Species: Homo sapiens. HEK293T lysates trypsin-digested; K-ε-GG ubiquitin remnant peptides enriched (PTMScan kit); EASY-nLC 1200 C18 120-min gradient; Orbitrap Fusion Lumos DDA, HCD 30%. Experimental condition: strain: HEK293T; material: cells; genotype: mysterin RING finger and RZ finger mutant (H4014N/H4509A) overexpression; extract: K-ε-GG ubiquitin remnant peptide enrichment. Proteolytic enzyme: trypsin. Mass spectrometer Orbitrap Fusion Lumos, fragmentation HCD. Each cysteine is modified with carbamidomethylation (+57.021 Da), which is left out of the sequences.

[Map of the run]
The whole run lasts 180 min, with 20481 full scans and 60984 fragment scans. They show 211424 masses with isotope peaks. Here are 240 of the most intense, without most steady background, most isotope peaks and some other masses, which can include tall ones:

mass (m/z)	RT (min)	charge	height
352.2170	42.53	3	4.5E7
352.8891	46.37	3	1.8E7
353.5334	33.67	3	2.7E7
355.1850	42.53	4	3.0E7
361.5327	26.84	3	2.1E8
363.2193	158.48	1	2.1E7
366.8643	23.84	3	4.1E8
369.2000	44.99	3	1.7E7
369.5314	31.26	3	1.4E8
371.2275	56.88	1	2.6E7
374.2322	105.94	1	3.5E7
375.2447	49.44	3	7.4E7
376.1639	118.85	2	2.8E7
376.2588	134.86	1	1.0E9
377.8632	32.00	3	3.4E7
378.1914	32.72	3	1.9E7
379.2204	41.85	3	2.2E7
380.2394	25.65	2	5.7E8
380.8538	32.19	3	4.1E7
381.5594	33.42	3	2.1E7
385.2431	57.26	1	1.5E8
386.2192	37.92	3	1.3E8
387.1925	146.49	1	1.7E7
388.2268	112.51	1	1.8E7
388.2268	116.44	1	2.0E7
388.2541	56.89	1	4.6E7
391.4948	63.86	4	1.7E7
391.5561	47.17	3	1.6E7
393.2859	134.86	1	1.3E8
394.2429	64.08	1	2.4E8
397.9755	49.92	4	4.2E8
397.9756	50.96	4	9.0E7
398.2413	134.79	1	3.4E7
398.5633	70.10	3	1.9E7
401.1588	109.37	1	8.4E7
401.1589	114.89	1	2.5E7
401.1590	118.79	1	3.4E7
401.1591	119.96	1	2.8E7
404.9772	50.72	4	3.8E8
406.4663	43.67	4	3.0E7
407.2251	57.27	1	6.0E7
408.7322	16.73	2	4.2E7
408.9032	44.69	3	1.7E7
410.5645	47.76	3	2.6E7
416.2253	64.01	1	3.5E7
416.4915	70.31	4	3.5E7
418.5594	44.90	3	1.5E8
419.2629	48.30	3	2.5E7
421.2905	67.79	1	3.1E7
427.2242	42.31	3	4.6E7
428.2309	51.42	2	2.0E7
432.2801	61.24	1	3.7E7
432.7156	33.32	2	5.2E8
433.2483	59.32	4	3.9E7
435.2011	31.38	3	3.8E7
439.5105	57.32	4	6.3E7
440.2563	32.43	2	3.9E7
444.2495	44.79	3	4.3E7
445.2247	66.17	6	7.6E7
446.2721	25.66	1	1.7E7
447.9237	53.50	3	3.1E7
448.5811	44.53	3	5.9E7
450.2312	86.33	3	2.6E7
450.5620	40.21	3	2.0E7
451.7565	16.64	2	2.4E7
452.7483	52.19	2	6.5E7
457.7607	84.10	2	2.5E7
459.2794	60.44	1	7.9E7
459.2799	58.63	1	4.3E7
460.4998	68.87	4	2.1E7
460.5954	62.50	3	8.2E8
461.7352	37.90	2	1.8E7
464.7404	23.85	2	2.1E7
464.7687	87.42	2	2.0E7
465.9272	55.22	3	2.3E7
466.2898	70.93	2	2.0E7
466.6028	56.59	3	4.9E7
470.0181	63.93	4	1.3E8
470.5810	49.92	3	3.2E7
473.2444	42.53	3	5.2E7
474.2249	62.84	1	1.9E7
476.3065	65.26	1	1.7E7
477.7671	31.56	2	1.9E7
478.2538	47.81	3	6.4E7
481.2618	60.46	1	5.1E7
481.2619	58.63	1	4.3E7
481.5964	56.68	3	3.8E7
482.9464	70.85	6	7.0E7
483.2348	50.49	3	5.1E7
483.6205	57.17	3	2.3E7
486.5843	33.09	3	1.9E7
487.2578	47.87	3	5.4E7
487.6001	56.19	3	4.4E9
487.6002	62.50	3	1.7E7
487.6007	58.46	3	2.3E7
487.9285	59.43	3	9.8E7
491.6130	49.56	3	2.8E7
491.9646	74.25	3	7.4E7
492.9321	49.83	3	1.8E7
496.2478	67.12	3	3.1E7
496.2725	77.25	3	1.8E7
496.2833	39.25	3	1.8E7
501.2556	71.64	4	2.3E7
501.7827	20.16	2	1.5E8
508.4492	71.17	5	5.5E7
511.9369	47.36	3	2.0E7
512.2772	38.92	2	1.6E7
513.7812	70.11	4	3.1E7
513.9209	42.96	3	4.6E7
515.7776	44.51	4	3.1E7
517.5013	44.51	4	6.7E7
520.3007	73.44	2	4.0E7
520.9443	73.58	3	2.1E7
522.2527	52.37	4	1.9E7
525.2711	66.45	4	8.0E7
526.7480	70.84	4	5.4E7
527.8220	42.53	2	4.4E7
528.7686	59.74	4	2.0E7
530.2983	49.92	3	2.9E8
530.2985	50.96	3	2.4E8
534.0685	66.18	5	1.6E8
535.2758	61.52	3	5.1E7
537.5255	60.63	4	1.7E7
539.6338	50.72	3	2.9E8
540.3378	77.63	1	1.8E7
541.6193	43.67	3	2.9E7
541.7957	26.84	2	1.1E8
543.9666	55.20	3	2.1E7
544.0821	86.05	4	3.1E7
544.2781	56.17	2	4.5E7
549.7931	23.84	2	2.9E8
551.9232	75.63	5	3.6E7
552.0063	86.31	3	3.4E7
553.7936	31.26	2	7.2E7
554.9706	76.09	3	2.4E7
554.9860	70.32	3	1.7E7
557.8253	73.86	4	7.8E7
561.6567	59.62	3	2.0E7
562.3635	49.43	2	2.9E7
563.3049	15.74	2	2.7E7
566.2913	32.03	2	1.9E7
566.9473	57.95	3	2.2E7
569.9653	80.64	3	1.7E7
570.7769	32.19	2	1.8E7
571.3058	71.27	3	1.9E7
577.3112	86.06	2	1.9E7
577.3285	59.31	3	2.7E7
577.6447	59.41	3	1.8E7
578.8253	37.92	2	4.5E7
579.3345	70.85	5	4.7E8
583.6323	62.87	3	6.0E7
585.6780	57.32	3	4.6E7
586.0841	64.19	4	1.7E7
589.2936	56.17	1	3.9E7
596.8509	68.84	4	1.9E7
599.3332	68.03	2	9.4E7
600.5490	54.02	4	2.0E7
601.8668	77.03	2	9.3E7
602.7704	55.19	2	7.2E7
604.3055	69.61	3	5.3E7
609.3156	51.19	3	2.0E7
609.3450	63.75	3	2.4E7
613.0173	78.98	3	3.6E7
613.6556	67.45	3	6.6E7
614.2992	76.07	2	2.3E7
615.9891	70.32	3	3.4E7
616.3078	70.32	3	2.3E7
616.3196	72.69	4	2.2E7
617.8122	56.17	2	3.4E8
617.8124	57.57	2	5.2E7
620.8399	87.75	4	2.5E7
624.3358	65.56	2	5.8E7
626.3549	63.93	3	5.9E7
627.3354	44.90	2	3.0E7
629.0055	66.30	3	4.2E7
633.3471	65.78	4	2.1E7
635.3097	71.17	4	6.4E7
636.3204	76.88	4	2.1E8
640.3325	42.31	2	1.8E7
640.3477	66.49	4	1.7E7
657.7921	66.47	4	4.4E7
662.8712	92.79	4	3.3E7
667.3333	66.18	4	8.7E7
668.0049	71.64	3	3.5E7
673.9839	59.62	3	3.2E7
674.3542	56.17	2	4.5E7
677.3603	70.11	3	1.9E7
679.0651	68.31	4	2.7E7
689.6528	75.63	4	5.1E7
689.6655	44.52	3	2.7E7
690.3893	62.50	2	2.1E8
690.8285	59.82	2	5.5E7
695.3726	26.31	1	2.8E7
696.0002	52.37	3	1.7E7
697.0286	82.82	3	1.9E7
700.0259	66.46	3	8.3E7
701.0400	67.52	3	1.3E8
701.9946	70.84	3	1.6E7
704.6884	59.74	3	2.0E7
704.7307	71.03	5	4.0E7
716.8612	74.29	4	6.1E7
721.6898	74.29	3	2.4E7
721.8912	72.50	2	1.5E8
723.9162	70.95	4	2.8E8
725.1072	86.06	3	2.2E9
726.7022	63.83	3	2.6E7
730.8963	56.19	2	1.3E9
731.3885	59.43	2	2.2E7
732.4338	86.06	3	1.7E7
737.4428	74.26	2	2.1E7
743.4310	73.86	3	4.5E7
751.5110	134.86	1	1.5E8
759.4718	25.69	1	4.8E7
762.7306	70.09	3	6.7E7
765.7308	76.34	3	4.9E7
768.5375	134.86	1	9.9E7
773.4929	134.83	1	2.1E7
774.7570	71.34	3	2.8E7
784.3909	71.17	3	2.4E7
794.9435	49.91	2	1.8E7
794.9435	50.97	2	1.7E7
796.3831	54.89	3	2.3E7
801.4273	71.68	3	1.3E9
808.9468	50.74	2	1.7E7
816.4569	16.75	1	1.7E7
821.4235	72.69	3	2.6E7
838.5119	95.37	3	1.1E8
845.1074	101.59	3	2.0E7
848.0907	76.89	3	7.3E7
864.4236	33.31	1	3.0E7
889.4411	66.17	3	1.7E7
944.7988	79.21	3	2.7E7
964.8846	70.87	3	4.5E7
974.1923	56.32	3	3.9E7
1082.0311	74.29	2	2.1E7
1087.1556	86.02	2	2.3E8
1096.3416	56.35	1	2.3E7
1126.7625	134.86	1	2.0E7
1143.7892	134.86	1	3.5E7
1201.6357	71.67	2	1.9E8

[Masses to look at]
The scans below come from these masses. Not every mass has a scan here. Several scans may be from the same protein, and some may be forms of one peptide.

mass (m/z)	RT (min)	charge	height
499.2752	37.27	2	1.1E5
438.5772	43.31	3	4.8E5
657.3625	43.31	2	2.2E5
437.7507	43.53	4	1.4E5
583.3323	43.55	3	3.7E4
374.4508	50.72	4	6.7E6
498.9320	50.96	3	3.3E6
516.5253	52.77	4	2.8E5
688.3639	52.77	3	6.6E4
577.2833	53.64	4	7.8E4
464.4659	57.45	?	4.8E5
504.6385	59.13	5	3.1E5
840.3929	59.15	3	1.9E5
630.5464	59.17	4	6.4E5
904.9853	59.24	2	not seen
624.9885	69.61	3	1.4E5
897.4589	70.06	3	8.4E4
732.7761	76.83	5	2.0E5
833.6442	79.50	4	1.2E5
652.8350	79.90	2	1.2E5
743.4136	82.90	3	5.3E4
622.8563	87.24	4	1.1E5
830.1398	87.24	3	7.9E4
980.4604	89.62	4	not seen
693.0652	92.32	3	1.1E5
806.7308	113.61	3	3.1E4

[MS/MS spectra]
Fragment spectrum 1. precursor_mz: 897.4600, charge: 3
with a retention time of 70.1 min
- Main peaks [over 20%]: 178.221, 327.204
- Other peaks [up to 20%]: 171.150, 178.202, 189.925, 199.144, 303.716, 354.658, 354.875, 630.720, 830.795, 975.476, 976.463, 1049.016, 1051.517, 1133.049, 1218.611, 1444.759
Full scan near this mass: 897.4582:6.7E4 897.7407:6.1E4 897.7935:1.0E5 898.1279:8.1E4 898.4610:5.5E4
Sequence: VVQVYADTQEINLK(gg)ADSEVAQAGK
Confidence: high, 90%
Protein: E3 ubiquitin-protein ligase TRIM33 (TRIM33, Q9UPN9)
Peak labels: 171.15 [a2], 199.14 [b2], 327.20 [b3], 975.48 [y10], 1051.52 [y19^2], 1133.05 [y20^2], 1444.76 [y13]

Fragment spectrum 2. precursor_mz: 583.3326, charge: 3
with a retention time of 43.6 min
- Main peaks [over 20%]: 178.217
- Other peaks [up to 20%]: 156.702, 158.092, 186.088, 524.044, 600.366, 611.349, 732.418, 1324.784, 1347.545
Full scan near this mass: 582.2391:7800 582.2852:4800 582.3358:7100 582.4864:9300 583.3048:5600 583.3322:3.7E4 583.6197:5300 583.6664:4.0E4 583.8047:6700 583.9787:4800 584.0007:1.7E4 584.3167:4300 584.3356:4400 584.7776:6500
Sequence: NAVK(gg)ANISVHPDKLK
Confidence: high, 90%
Protein: General transcription factor 3C polypeptide 5 (GTF3C5, Q9Y5Q8)
Peak labels: 158.09 [a2], 186.09 [b2], 600.37 [y5], 611.35 [y11^2], 732.42 [y12^2]

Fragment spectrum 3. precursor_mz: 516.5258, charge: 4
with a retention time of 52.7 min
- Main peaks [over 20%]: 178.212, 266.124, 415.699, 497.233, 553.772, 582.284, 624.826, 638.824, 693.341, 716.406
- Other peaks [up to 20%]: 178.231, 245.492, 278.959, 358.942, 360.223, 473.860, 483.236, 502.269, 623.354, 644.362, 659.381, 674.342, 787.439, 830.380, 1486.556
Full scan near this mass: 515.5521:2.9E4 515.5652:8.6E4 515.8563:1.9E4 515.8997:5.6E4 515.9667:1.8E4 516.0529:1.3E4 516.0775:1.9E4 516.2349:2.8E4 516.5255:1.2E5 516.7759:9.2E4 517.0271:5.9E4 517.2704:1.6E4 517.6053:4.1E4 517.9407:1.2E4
Sequence: HQAQIDHYLGLANK(gg)NVK
Confidence: high, 95%
Protein: Isoform B of Reticulon-4 (RTN4, Q9NQC3-2) (or a close relative)
Peak labels: 266.12 [b2], 360.22 [y3], 415.70 [b7^2], 497.23 [b8^2], 553.77 [b9^2], 582.28 [b10^2], 638.82 [b11^2], 674.34 [b12^2], 693.34 [b6], 716.41 [y5], 787.44 [y6], 830.38 [b7]

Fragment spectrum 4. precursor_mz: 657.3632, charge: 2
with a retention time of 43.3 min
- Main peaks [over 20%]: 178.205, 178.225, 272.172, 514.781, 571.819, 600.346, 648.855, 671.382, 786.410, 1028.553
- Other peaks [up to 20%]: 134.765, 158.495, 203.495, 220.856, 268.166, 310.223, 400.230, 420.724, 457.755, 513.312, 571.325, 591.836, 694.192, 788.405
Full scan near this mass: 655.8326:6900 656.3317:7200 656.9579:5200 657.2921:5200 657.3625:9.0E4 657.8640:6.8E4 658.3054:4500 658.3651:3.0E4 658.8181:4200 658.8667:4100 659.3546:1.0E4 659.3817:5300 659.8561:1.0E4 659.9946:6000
Sequence: ATIK(gg)DASLQPR
Confidence: very high, 99%
Protein: E3 ubiquitin-protein ligase RNF114 (RNF114, Q9Y508)
Peak labels: 268.17 [b3-H2O], 272.17 [y2], 400.23 [y3], 457.76 [b8^2], 513.31 [y4], 514.78 [y8^2], 571.33 [y9^2], 600.35 [y5], 648.86 [prec-NH3^2], 671.38 [y6], 786.41 [y7], 1028.55 [y8]

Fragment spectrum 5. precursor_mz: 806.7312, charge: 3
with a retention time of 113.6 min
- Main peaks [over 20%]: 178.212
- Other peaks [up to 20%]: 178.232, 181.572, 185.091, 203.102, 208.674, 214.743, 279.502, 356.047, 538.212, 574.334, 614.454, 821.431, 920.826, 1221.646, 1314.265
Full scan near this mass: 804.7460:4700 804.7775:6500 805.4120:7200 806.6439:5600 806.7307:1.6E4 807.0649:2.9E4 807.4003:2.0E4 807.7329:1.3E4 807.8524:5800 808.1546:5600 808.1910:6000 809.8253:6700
Sequence: TTEMETIYDLGTK(gg)MIESLTK
Confidence: low, 55%
Other possibilities: none of these [low, 45%]
Protein: RuvB-like 2 (RUVBL2, Q9Y230), if the peptide is right
Peak labels: 185.09 [b2-H2O], 203.10 [b2], 821.43 [y7], 1221.65 [y10]

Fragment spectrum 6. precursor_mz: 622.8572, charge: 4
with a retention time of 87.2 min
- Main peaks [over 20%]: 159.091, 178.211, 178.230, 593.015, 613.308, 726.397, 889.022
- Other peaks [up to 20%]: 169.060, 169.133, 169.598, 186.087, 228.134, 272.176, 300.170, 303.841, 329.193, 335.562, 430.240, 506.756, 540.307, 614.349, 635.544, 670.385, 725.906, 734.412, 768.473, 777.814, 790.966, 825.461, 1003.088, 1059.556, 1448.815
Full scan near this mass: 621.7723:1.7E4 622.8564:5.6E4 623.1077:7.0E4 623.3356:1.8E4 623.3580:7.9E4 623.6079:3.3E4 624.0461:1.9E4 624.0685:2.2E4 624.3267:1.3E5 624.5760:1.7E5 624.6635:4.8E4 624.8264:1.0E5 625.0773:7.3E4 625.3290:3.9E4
Sequence: GQWINLPVLQLTK(gg)DPLKTPGR
Confidence: high, 85%
Other possibilities: GQWINLPVLQLTKDPLK(gg)TPGR [very low, 5%]
Too few site-determining ions to place the modification firmly.
Protein: Aladin (AAAS, Q9NRG9)
Peak labels (first sequence): 159.09 [imm(W)], 169.06 [b2-NH3], 186.09 [b2], 329.19 [y3], 430.24 [y4], 593.02 [y15^3], 670.39 [y11^2], 725.91 [y12-NH3^2], 734.41 [y12^2], 768.47 [y7], 790.97 [y13^2], 889.02 [y15^2]
Further peaks fit a co-eluting peptide: SVYAVLGFSFR (2+, m/z 623.34): 613.31 [y5], 726.40 [y6], 825.46 [y7], 1059.56 [y9]

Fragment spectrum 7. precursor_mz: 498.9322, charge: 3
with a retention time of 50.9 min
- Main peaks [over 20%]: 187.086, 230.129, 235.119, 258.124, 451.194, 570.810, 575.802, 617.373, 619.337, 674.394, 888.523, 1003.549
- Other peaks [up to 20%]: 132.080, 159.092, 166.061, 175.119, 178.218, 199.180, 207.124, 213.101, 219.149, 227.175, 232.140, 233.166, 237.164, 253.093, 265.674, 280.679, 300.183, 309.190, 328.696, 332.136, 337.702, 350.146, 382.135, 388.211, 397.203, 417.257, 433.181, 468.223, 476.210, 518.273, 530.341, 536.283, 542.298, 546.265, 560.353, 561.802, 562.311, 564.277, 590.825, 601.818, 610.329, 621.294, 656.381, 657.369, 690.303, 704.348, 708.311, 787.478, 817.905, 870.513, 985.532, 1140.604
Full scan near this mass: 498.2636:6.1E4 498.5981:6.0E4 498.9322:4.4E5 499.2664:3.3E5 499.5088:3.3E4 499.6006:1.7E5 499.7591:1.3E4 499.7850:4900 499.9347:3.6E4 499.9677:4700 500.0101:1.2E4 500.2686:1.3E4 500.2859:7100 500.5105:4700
Sequence: AWPHDTIGSLK(gg)R
Confidence: very high, 99%
Protein: Transmembrane and ubiquitin-like domain-containing protein 1 (TMUB1, Q9BVT8)
Peak labels: 159.09 [imm(W)], 175.12 [y1], 207.12 [PH-CO internal], 230.13 [a2], 235.12 [PH internal], 253.09 [HD internal], 258.12 [b2], 265.67 [y3^2], 300.18 [y4-H2O^2], 309.19 [y4^2], 328.70 [y5-H2O^2], 337.70 [y5^2], 350.15 [PHD internal], 417.26 [y2], 451.19 [PHDT internal], 530.34 [y3], 561.80 [y9-H2O^2], 564.28 [PHDTI internal], 570.81 [y9^2], 610.33 [y10-H2O^2], 617.37 [y4], 619.34 [y10^2], 621.29 [PHDTIG internal], 656.38 [y5-H2O], 657.37 [y5-NH3], 674.39 [y5], 690.30 [b6-H2O], 708.31 [b6], 787.48 [y6], 870.51 [y7-H2O], 888.52 [y7], 1003.55 [y8], 1140.60 [y9]

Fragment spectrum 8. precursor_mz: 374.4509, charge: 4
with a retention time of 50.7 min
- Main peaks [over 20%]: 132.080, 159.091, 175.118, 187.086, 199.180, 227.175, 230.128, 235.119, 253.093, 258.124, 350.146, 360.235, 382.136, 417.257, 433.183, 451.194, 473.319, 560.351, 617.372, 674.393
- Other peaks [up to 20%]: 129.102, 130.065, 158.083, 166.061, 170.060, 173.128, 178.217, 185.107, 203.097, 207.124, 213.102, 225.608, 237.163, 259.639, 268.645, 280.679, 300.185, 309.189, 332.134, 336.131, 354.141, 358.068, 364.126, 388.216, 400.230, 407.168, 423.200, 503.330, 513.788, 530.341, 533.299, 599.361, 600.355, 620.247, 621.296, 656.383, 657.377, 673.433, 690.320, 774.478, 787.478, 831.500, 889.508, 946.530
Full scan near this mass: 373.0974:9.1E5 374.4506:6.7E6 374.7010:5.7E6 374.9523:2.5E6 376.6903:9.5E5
Same neutral mass as scan 7, in a different charge state and at about the same time. Shared peaks include scan 7's b2, y1, y2, y3, y4, y4^2, y5 and y6.
Sequence: AWPHDTIGSLK(gg)R
Confidence: very high, 99%
Protein: Transmembrane and ubiquitin-like domain-containing protein 1 (TMUB1, Q9BVT8)
Peak labels: 159.09 [imm(W)], 175.12 [y1], 230.13 [a2], 258.12 [b2], 300.19 [y4-H2O^2], 309.19 [y4^2], 336.13 [HDT-H2O internal], 350.15 [PHD internal], 354.14 [HDT internal], 400.23 [y2-NH3], 417.26 [y2], 451.19 [PHDT internal], 530.34 [y3], 599.36 [y4-H2O], 617.37 [y4], 621.30 [PHDTIG internal], 656.38 [y5-H2O], 674.39 [y5], 787.48 [y6]

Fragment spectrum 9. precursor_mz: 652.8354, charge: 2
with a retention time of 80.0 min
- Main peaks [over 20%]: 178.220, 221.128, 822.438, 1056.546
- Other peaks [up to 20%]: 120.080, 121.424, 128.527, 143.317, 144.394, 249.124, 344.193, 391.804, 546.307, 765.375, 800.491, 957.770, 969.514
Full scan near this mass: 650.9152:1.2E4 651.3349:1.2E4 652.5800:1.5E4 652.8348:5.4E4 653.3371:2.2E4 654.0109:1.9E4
Sequence: TFSFYLSNIGR
Confidence: high, 90%
Protein: RNA polymerase II elongation factor ELL (ELL, P55199)
Peak labels: 120.08 [imm(F)], 221.13 [a2], 249.12 [b2], 546.31 [y5], 822.44 [y7], 969.51 [y8], 1056.55 [y9]

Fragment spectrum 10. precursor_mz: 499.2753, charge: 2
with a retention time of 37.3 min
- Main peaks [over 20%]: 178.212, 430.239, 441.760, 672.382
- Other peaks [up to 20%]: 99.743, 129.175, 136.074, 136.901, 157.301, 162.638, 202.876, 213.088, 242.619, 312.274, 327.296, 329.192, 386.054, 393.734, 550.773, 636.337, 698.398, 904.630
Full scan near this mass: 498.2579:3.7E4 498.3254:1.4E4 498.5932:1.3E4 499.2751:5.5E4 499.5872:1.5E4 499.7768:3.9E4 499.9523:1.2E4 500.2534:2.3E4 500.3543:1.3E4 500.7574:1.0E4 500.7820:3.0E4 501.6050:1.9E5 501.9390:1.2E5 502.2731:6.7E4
Sequence: DPLK(gg)TPGR
Confidence: very high, 99%
Protein: Aladin (AAAS, Q9NRG9)
Peak labels: 213.09 [b2], 329.19 [y3], 430.24 [y4], 441.76 [y7^2], 672.38 [y5]

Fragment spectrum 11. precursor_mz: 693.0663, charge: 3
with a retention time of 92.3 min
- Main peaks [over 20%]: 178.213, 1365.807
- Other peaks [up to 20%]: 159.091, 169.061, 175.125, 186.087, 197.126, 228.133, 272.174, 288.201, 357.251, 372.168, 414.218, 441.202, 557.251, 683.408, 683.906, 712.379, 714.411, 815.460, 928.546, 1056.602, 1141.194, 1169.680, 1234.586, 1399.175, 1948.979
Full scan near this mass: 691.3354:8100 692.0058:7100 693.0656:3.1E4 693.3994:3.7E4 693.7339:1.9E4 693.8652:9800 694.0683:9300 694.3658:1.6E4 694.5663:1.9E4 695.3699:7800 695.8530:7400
Compared with scan 6, this peptide measures about 411.22 Da lighter. Recurring here: scan 6's b2. Shifted by that mass, divided by the ion's charge: that scan's y7 to 357.25 (y3 here), y15^2 to 683.41 (y11^2 here).
Sequence: GQWINLPVLQLTK(gg)DPLK
Confidence: very high, 99%
Protein: Aladin (AAAS, Q9NRG9)
Peak labels: 159.09 [imm(W)], 169.06 [b2-NH3], 186.09 [b2], 228.13 [IN internal], 357.25 [y3], 372.17 [b3], 683.41 [y11^2], 683.91 [y11^2+i], 712.38 [b6], 714.41 [y5], 815.46 [y6], 928.55 [y7], 1056.60 [y8], 1169.68 [y9], 1365.81 [y11]

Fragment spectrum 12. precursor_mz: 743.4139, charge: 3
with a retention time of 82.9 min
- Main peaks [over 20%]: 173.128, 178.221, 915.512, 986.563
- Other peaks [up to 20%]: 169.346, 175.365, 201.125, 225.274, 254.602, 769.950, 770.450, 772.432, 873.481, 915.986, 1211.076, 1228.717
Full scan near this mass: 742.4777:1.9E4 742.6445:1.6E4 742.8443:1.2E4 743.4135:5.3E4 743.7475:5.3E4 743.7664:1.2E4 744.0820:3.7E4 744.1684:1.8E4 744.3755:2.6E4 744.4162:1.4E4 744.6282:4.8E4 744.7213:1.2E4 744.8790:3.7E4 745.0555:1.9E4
Sequence: SLQETIQSLK(gg)LTNQELLR
Confidence: high, 90%
Protein: Transmembrane protein 214 (TMEM214, Q6NUQ4)
Peak labels: 173.13 [a2], 201.13 [b2], 769.95 [y12-H2O^2], 770.45 [y12-H2O^2+i], 772.43 [y6], 873.48 [y7], 986.56 [y8], 1228.72 [y9]

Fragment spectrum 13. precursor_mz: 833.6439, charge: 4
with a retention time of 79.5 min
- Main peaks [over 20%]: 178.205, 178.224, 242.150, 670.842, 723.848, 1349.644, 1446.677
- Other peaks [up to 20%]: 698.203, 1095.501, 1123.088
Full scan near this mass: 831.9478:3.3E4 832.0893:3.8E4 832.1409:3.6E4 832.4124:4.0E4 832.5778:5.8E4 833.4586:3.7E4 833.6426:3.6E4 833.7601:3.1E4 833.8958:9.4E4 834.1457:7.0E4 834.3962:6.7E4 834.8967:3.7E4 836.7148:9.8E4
Sequence: LQMASPEEK(gg)CQQVLEPPYDEMFAAHLR
Confidence: low, 60%
Other possibilities: none of these [low, 40%]
Protein: PCI domain-containing protein 2 (PCID2, Q5JVF3), if the peptide is right
Peak labels: 242.15 [b2], 723.85 [y12^2], 1349.64 [y11], 1446.68 [y12]

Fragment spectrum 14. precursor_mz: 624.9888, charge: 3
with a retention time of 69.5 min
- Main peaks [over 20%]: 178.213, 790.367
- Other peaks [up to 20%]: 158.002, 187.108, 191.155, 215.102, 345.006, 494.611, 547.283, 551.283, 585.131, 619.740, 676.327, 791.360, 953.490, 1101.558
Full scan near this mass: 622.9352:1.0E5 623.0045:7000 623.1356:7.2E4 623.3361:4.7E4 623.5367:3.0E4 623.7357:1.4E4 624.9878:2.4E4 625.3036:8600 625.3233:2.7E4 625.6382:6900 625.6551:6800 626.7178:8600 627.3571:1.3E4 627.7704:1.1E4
Sequence: DVAK(gg)MLPTLGGEEGVSR
Confidence: high, 90%
Protein: General transcription factor 3C polypeptide 5 (GTF3C5, Q9Y5Q8)
Peak labels: 187.11 [a2], 215.10 [b2], 547.28 [y5], 551.28 [y11^2], 676.33 [y6], 790.37 [y8], 1101.56 [y11]

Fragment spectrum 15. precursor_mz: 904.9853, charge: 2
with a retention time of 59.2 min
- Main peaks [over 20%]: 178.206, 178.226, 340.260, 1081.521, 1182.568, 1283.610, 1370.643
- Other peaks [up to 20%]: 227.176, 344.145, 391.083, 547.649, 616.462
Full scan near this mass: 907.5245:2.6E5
Sequence: LLIVSTTPYSEK(gg)DTK
Confidence: high, 85%
Other possibilities: none of these [very low, 15%]
Protein: RuvB-like 2 (RUVBL2, Q9Y230)
Peak labels: 227.18 [b2], 340.26 [b3], 1081.52 [y8], 1182.57 [y9], 1283.61 [y10], 1370.64 [y11]

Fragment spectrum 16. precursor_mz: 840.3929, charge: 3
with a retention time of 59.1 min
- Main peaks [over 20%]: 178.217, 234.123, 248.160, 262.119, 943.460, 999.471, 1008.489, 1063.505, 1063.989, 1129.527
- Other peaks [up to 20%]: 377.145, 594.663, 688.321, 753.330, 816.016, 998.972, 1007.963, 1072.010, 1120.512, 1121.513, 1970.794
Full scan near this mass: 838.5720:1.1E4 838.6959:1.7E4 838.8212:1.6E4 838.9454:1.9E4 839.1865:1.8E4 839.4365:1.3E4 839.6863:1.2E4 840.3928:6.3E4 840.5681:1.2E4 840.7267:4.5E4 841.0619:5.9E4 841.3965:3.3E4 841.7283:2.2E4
Sequence: NFDQEGLVEHCK(gg)LFHSTDTK
Confidence: high, 90%
Protein: E3 ubiquitin-protein ligase RNF114 (RNF114, Q9Y508)
Peak labels: 234.12 [a2], 248.16 [y2], 262.12 [b2], 377.15 [b3], 688.32 [y6], 943.46 [y15^2], 998.97 [y16-H2O^2], 999.47 [y16-NH3^2], 1063.51 [y17-NH3^2], 1072.01 [y17^2], 1120.51 [y18-H2O^2], 1129.53 [y18^2]

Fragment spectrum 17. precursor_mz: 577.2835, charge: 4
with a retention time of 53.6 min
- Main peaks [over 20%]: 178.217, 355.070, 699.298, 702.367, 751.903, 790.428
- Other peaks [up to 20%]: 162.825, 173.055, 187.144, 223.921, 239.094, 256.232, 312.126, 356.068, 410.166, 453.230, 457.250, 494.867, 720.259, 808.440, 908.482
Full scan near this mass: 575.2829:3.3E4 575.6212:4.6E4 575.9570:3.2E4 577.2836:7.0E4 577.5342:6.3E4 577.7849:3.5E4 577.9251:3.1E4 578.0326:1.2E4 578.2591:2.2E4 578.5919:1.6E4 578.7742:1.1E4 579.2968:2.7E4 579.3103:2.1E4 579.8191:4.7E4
Sequence: DGASCAELVSFK(gg)HPHVANPR
Confidence: high, 90%
Protein: PCI domain-containing protein 2 (PCID2, Q5JVF3)
Peak labels: 173.06 [b2], 457.25 [y4], 702.37 [y11^2], 751.90 [y12^2], 790.43 [y7], 808.44 [y13^2], 908.48 [y15^2]

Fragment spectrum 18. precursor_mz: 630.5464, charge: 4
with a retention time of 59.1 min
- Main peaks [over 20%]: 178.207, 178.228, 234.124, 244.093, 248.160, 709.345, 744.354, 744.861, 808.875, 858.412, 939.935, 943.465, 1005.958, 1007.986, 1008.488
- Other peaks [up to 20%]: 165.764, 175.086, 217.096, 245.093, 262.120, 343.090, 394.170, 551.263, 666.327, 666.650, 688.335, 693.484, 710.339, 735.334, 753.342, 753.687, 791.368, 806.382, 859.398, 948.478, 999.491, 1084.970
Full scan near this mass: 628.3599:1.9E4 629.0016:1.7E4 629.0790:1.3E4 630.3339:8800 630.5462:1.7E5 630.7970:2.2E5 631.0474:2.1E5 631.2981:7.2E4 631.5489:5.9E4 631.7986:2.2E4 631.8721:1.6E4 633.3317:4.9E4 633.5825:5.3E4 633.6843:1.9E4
The same neutral mass as scan 16, at another charge and at about the same time. Recurring here: that scan's b2, y2, y6 and y15^2.
Sequence: NFDQEGLVEHCK(gg)LFHSTDTK
Confidence: very high, 99%
Protein: E3 ubiquitin-protein ligase RNF114 (RNF114, Q9Y508)
Peak labels: 234.12 [a2], 244.09 [DQ internal], 245.09 [b2-NH3], 248.16 [y2], 262.12 [b2], 551.26 [y5], 688.34 [y6], 744.35 [y11^2], 744.86 [y11^2+i], 753.34 [y18^3], 808.88 [y12^2], 858.41 [y13^2], 943.47 [y15^2], 948.48 [y8], 1007.99 [y16^2], 1008.49 [y16^2+i]

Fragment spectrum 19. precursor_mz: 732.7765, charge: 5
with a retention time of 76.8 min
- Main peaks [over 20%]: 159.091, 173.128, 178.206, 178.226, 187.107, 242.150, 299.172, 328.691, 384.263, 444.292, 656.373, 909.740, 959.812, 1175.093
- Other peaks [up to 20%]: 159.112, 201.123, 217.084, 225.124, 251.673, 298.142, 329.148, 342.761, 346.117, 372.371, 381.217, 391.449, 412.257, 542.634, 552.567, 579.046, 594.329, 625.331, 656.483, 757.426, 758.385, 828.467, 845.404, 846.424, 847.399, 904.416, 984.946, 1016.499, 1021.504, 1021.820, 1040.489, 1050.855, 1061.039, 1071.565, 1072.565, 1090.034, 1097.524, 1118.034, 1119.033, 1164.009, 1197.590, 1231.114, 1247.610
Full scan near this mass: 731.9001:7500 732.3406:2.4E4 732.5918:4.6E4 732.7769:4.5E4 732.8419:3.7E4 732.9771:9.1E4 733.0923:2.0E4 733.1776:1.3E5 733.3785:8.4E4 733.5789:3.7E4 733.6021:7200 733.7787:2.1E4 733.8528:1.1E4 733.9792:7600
Sequence: no peptide assigned

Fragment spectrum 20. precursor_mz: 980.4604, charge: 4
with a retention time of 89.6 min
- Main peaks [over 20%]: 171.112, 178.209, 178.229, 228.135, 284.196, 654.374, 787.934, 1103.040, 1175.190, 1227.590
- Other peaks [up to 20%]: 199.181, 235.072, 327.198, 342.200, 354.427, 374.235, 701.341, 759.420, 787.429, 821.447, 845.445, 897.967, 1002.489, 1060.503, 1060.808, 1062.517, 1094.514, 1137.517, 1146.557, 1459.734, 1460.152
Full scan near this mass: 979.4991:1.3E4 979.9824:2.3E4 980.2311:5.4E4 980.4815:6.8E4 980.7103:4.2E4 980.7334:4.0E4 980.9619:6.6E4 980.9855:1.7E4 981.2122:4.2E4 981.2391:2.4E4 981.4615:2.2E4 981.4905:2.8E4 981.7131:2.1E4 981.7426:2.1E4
Sequence: AVLIDEVCTMNDGPHSALYTMMK(gg)DQYANYVVQK
Confidence: low, 60%
Other possibilities: none of these [low, 40%]
Protein: Pumilio homolog 1 (PUM1, Q14671), if the peptide is right
Peak labels: 171.11 [b2], 284.20 [b3], 327.20 [VVQ internal], 342.20 [LID internal], 374.24 [y3], 821.45 [y7], 1094.51 [b20^2], 1227.59 [y10]

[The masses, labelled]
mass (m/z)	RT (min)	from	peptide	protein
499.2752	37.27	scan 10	DPLK(gg)TPGR	AAAS
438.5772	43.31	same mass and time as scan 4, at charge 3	ATIK(gg)DASLQPR	RNF114
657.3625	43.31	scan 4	ATIK(gg)DASLQPR	RNF114
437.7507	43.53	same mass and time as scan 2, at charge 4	NAVK(gg)ANISVHPDKLK	GTF3C5
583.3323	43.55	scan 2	NAVK(gg)ANISVHPDKLK	GTF3C5
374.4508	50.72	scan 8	AWPHDTIGSLK(gg)R	TMUB1
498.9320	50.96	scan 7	AWPHDTIGSLK(gg)R	TMUB1
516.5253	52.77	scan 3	HQAQIDHYLGLANK(gg)NVK	RTN4 (or a close relative)
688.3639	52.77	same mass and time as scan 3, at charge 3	HQAQIDHYLGLANK(gg)NVK	RTN4 (or a close relative)
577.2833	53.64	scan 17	DGASCAELVSFK(gg)HPHVANPR	PCID2
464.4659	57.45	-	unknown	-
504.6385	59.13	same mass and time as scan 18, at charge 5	NFDQEGLVEHCK(gg)LFHSTDTK	RNF114
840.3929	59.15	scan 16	NFDQEGLVEHCK(gg)LFHSTDTK	RNF114
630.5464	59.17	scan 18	NFDQEGLVEHCK(gg)LFHSTDTK	RNF114
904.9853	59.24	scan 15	LLIVSTTPYSEK(gg)DTK	RUVBL2
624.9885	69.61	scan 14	DVAK(gg)MLPTLGGEEGVSR	GTF3C5
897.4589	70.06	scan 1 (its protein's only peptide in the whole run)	VVQVYADTQEINLK(gg)ADSEVAQAGK	TRIM33 (rests on one peptide)
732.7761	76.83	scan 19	unknown	-
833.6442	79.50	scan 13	LQMASPEEK(gg)CQQVLEPPYDEMFAAHLR (uncertain)	PCID2, if the peptide is right
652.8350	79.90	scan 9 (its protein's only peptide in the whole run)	TFSFYLSNIGR	ELL (rests on one peptide)
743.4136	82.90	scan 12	SLQETIQSLK(gg)LTNQELLR	TMEM214
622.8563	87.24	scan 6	GQWINLPVLQLTK(gg)DPLKTPGR (site uncertain)	AAAS
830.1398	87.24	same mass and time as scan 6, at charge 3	GQWINLPVLQLTK(gg)DPLKTPGR (site uncertain)	AAAS
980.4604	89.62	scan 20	AVLIDEVCTMNDGPHSALYTMMK(gg)DQYANYVVQK (uncertain)	PUM1, if the peptide is right
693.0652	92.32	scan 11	GQWINLPVLQLTK(gg)DPLK	AAAS
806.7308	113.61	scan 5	TTEMETIYDLGTK(gg)MIESLTK (uncertain)	RUVBL2, if the peptide is right

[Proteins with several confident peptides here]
- Scans 2 and 14: 2 peptides of General transcription factor 3C polypeptide 5 (GTF3C5, Q9Y5Q8). These scans cover residues 35-51 and 267-281 of its 519 residues.
- Scans 4, 16 and 18: 2 peptides of E3 ubiquitin-protein ligase RNF114 (RNF114, Q9Y508). These scans cover residues 123-133 and 150-169 of its 228 residues.
- Scans 6, 10 and 11: 3 peptides of Aladin (AAAS, Q9NRG9). These scans cover residues 40-60 of its 546 residues.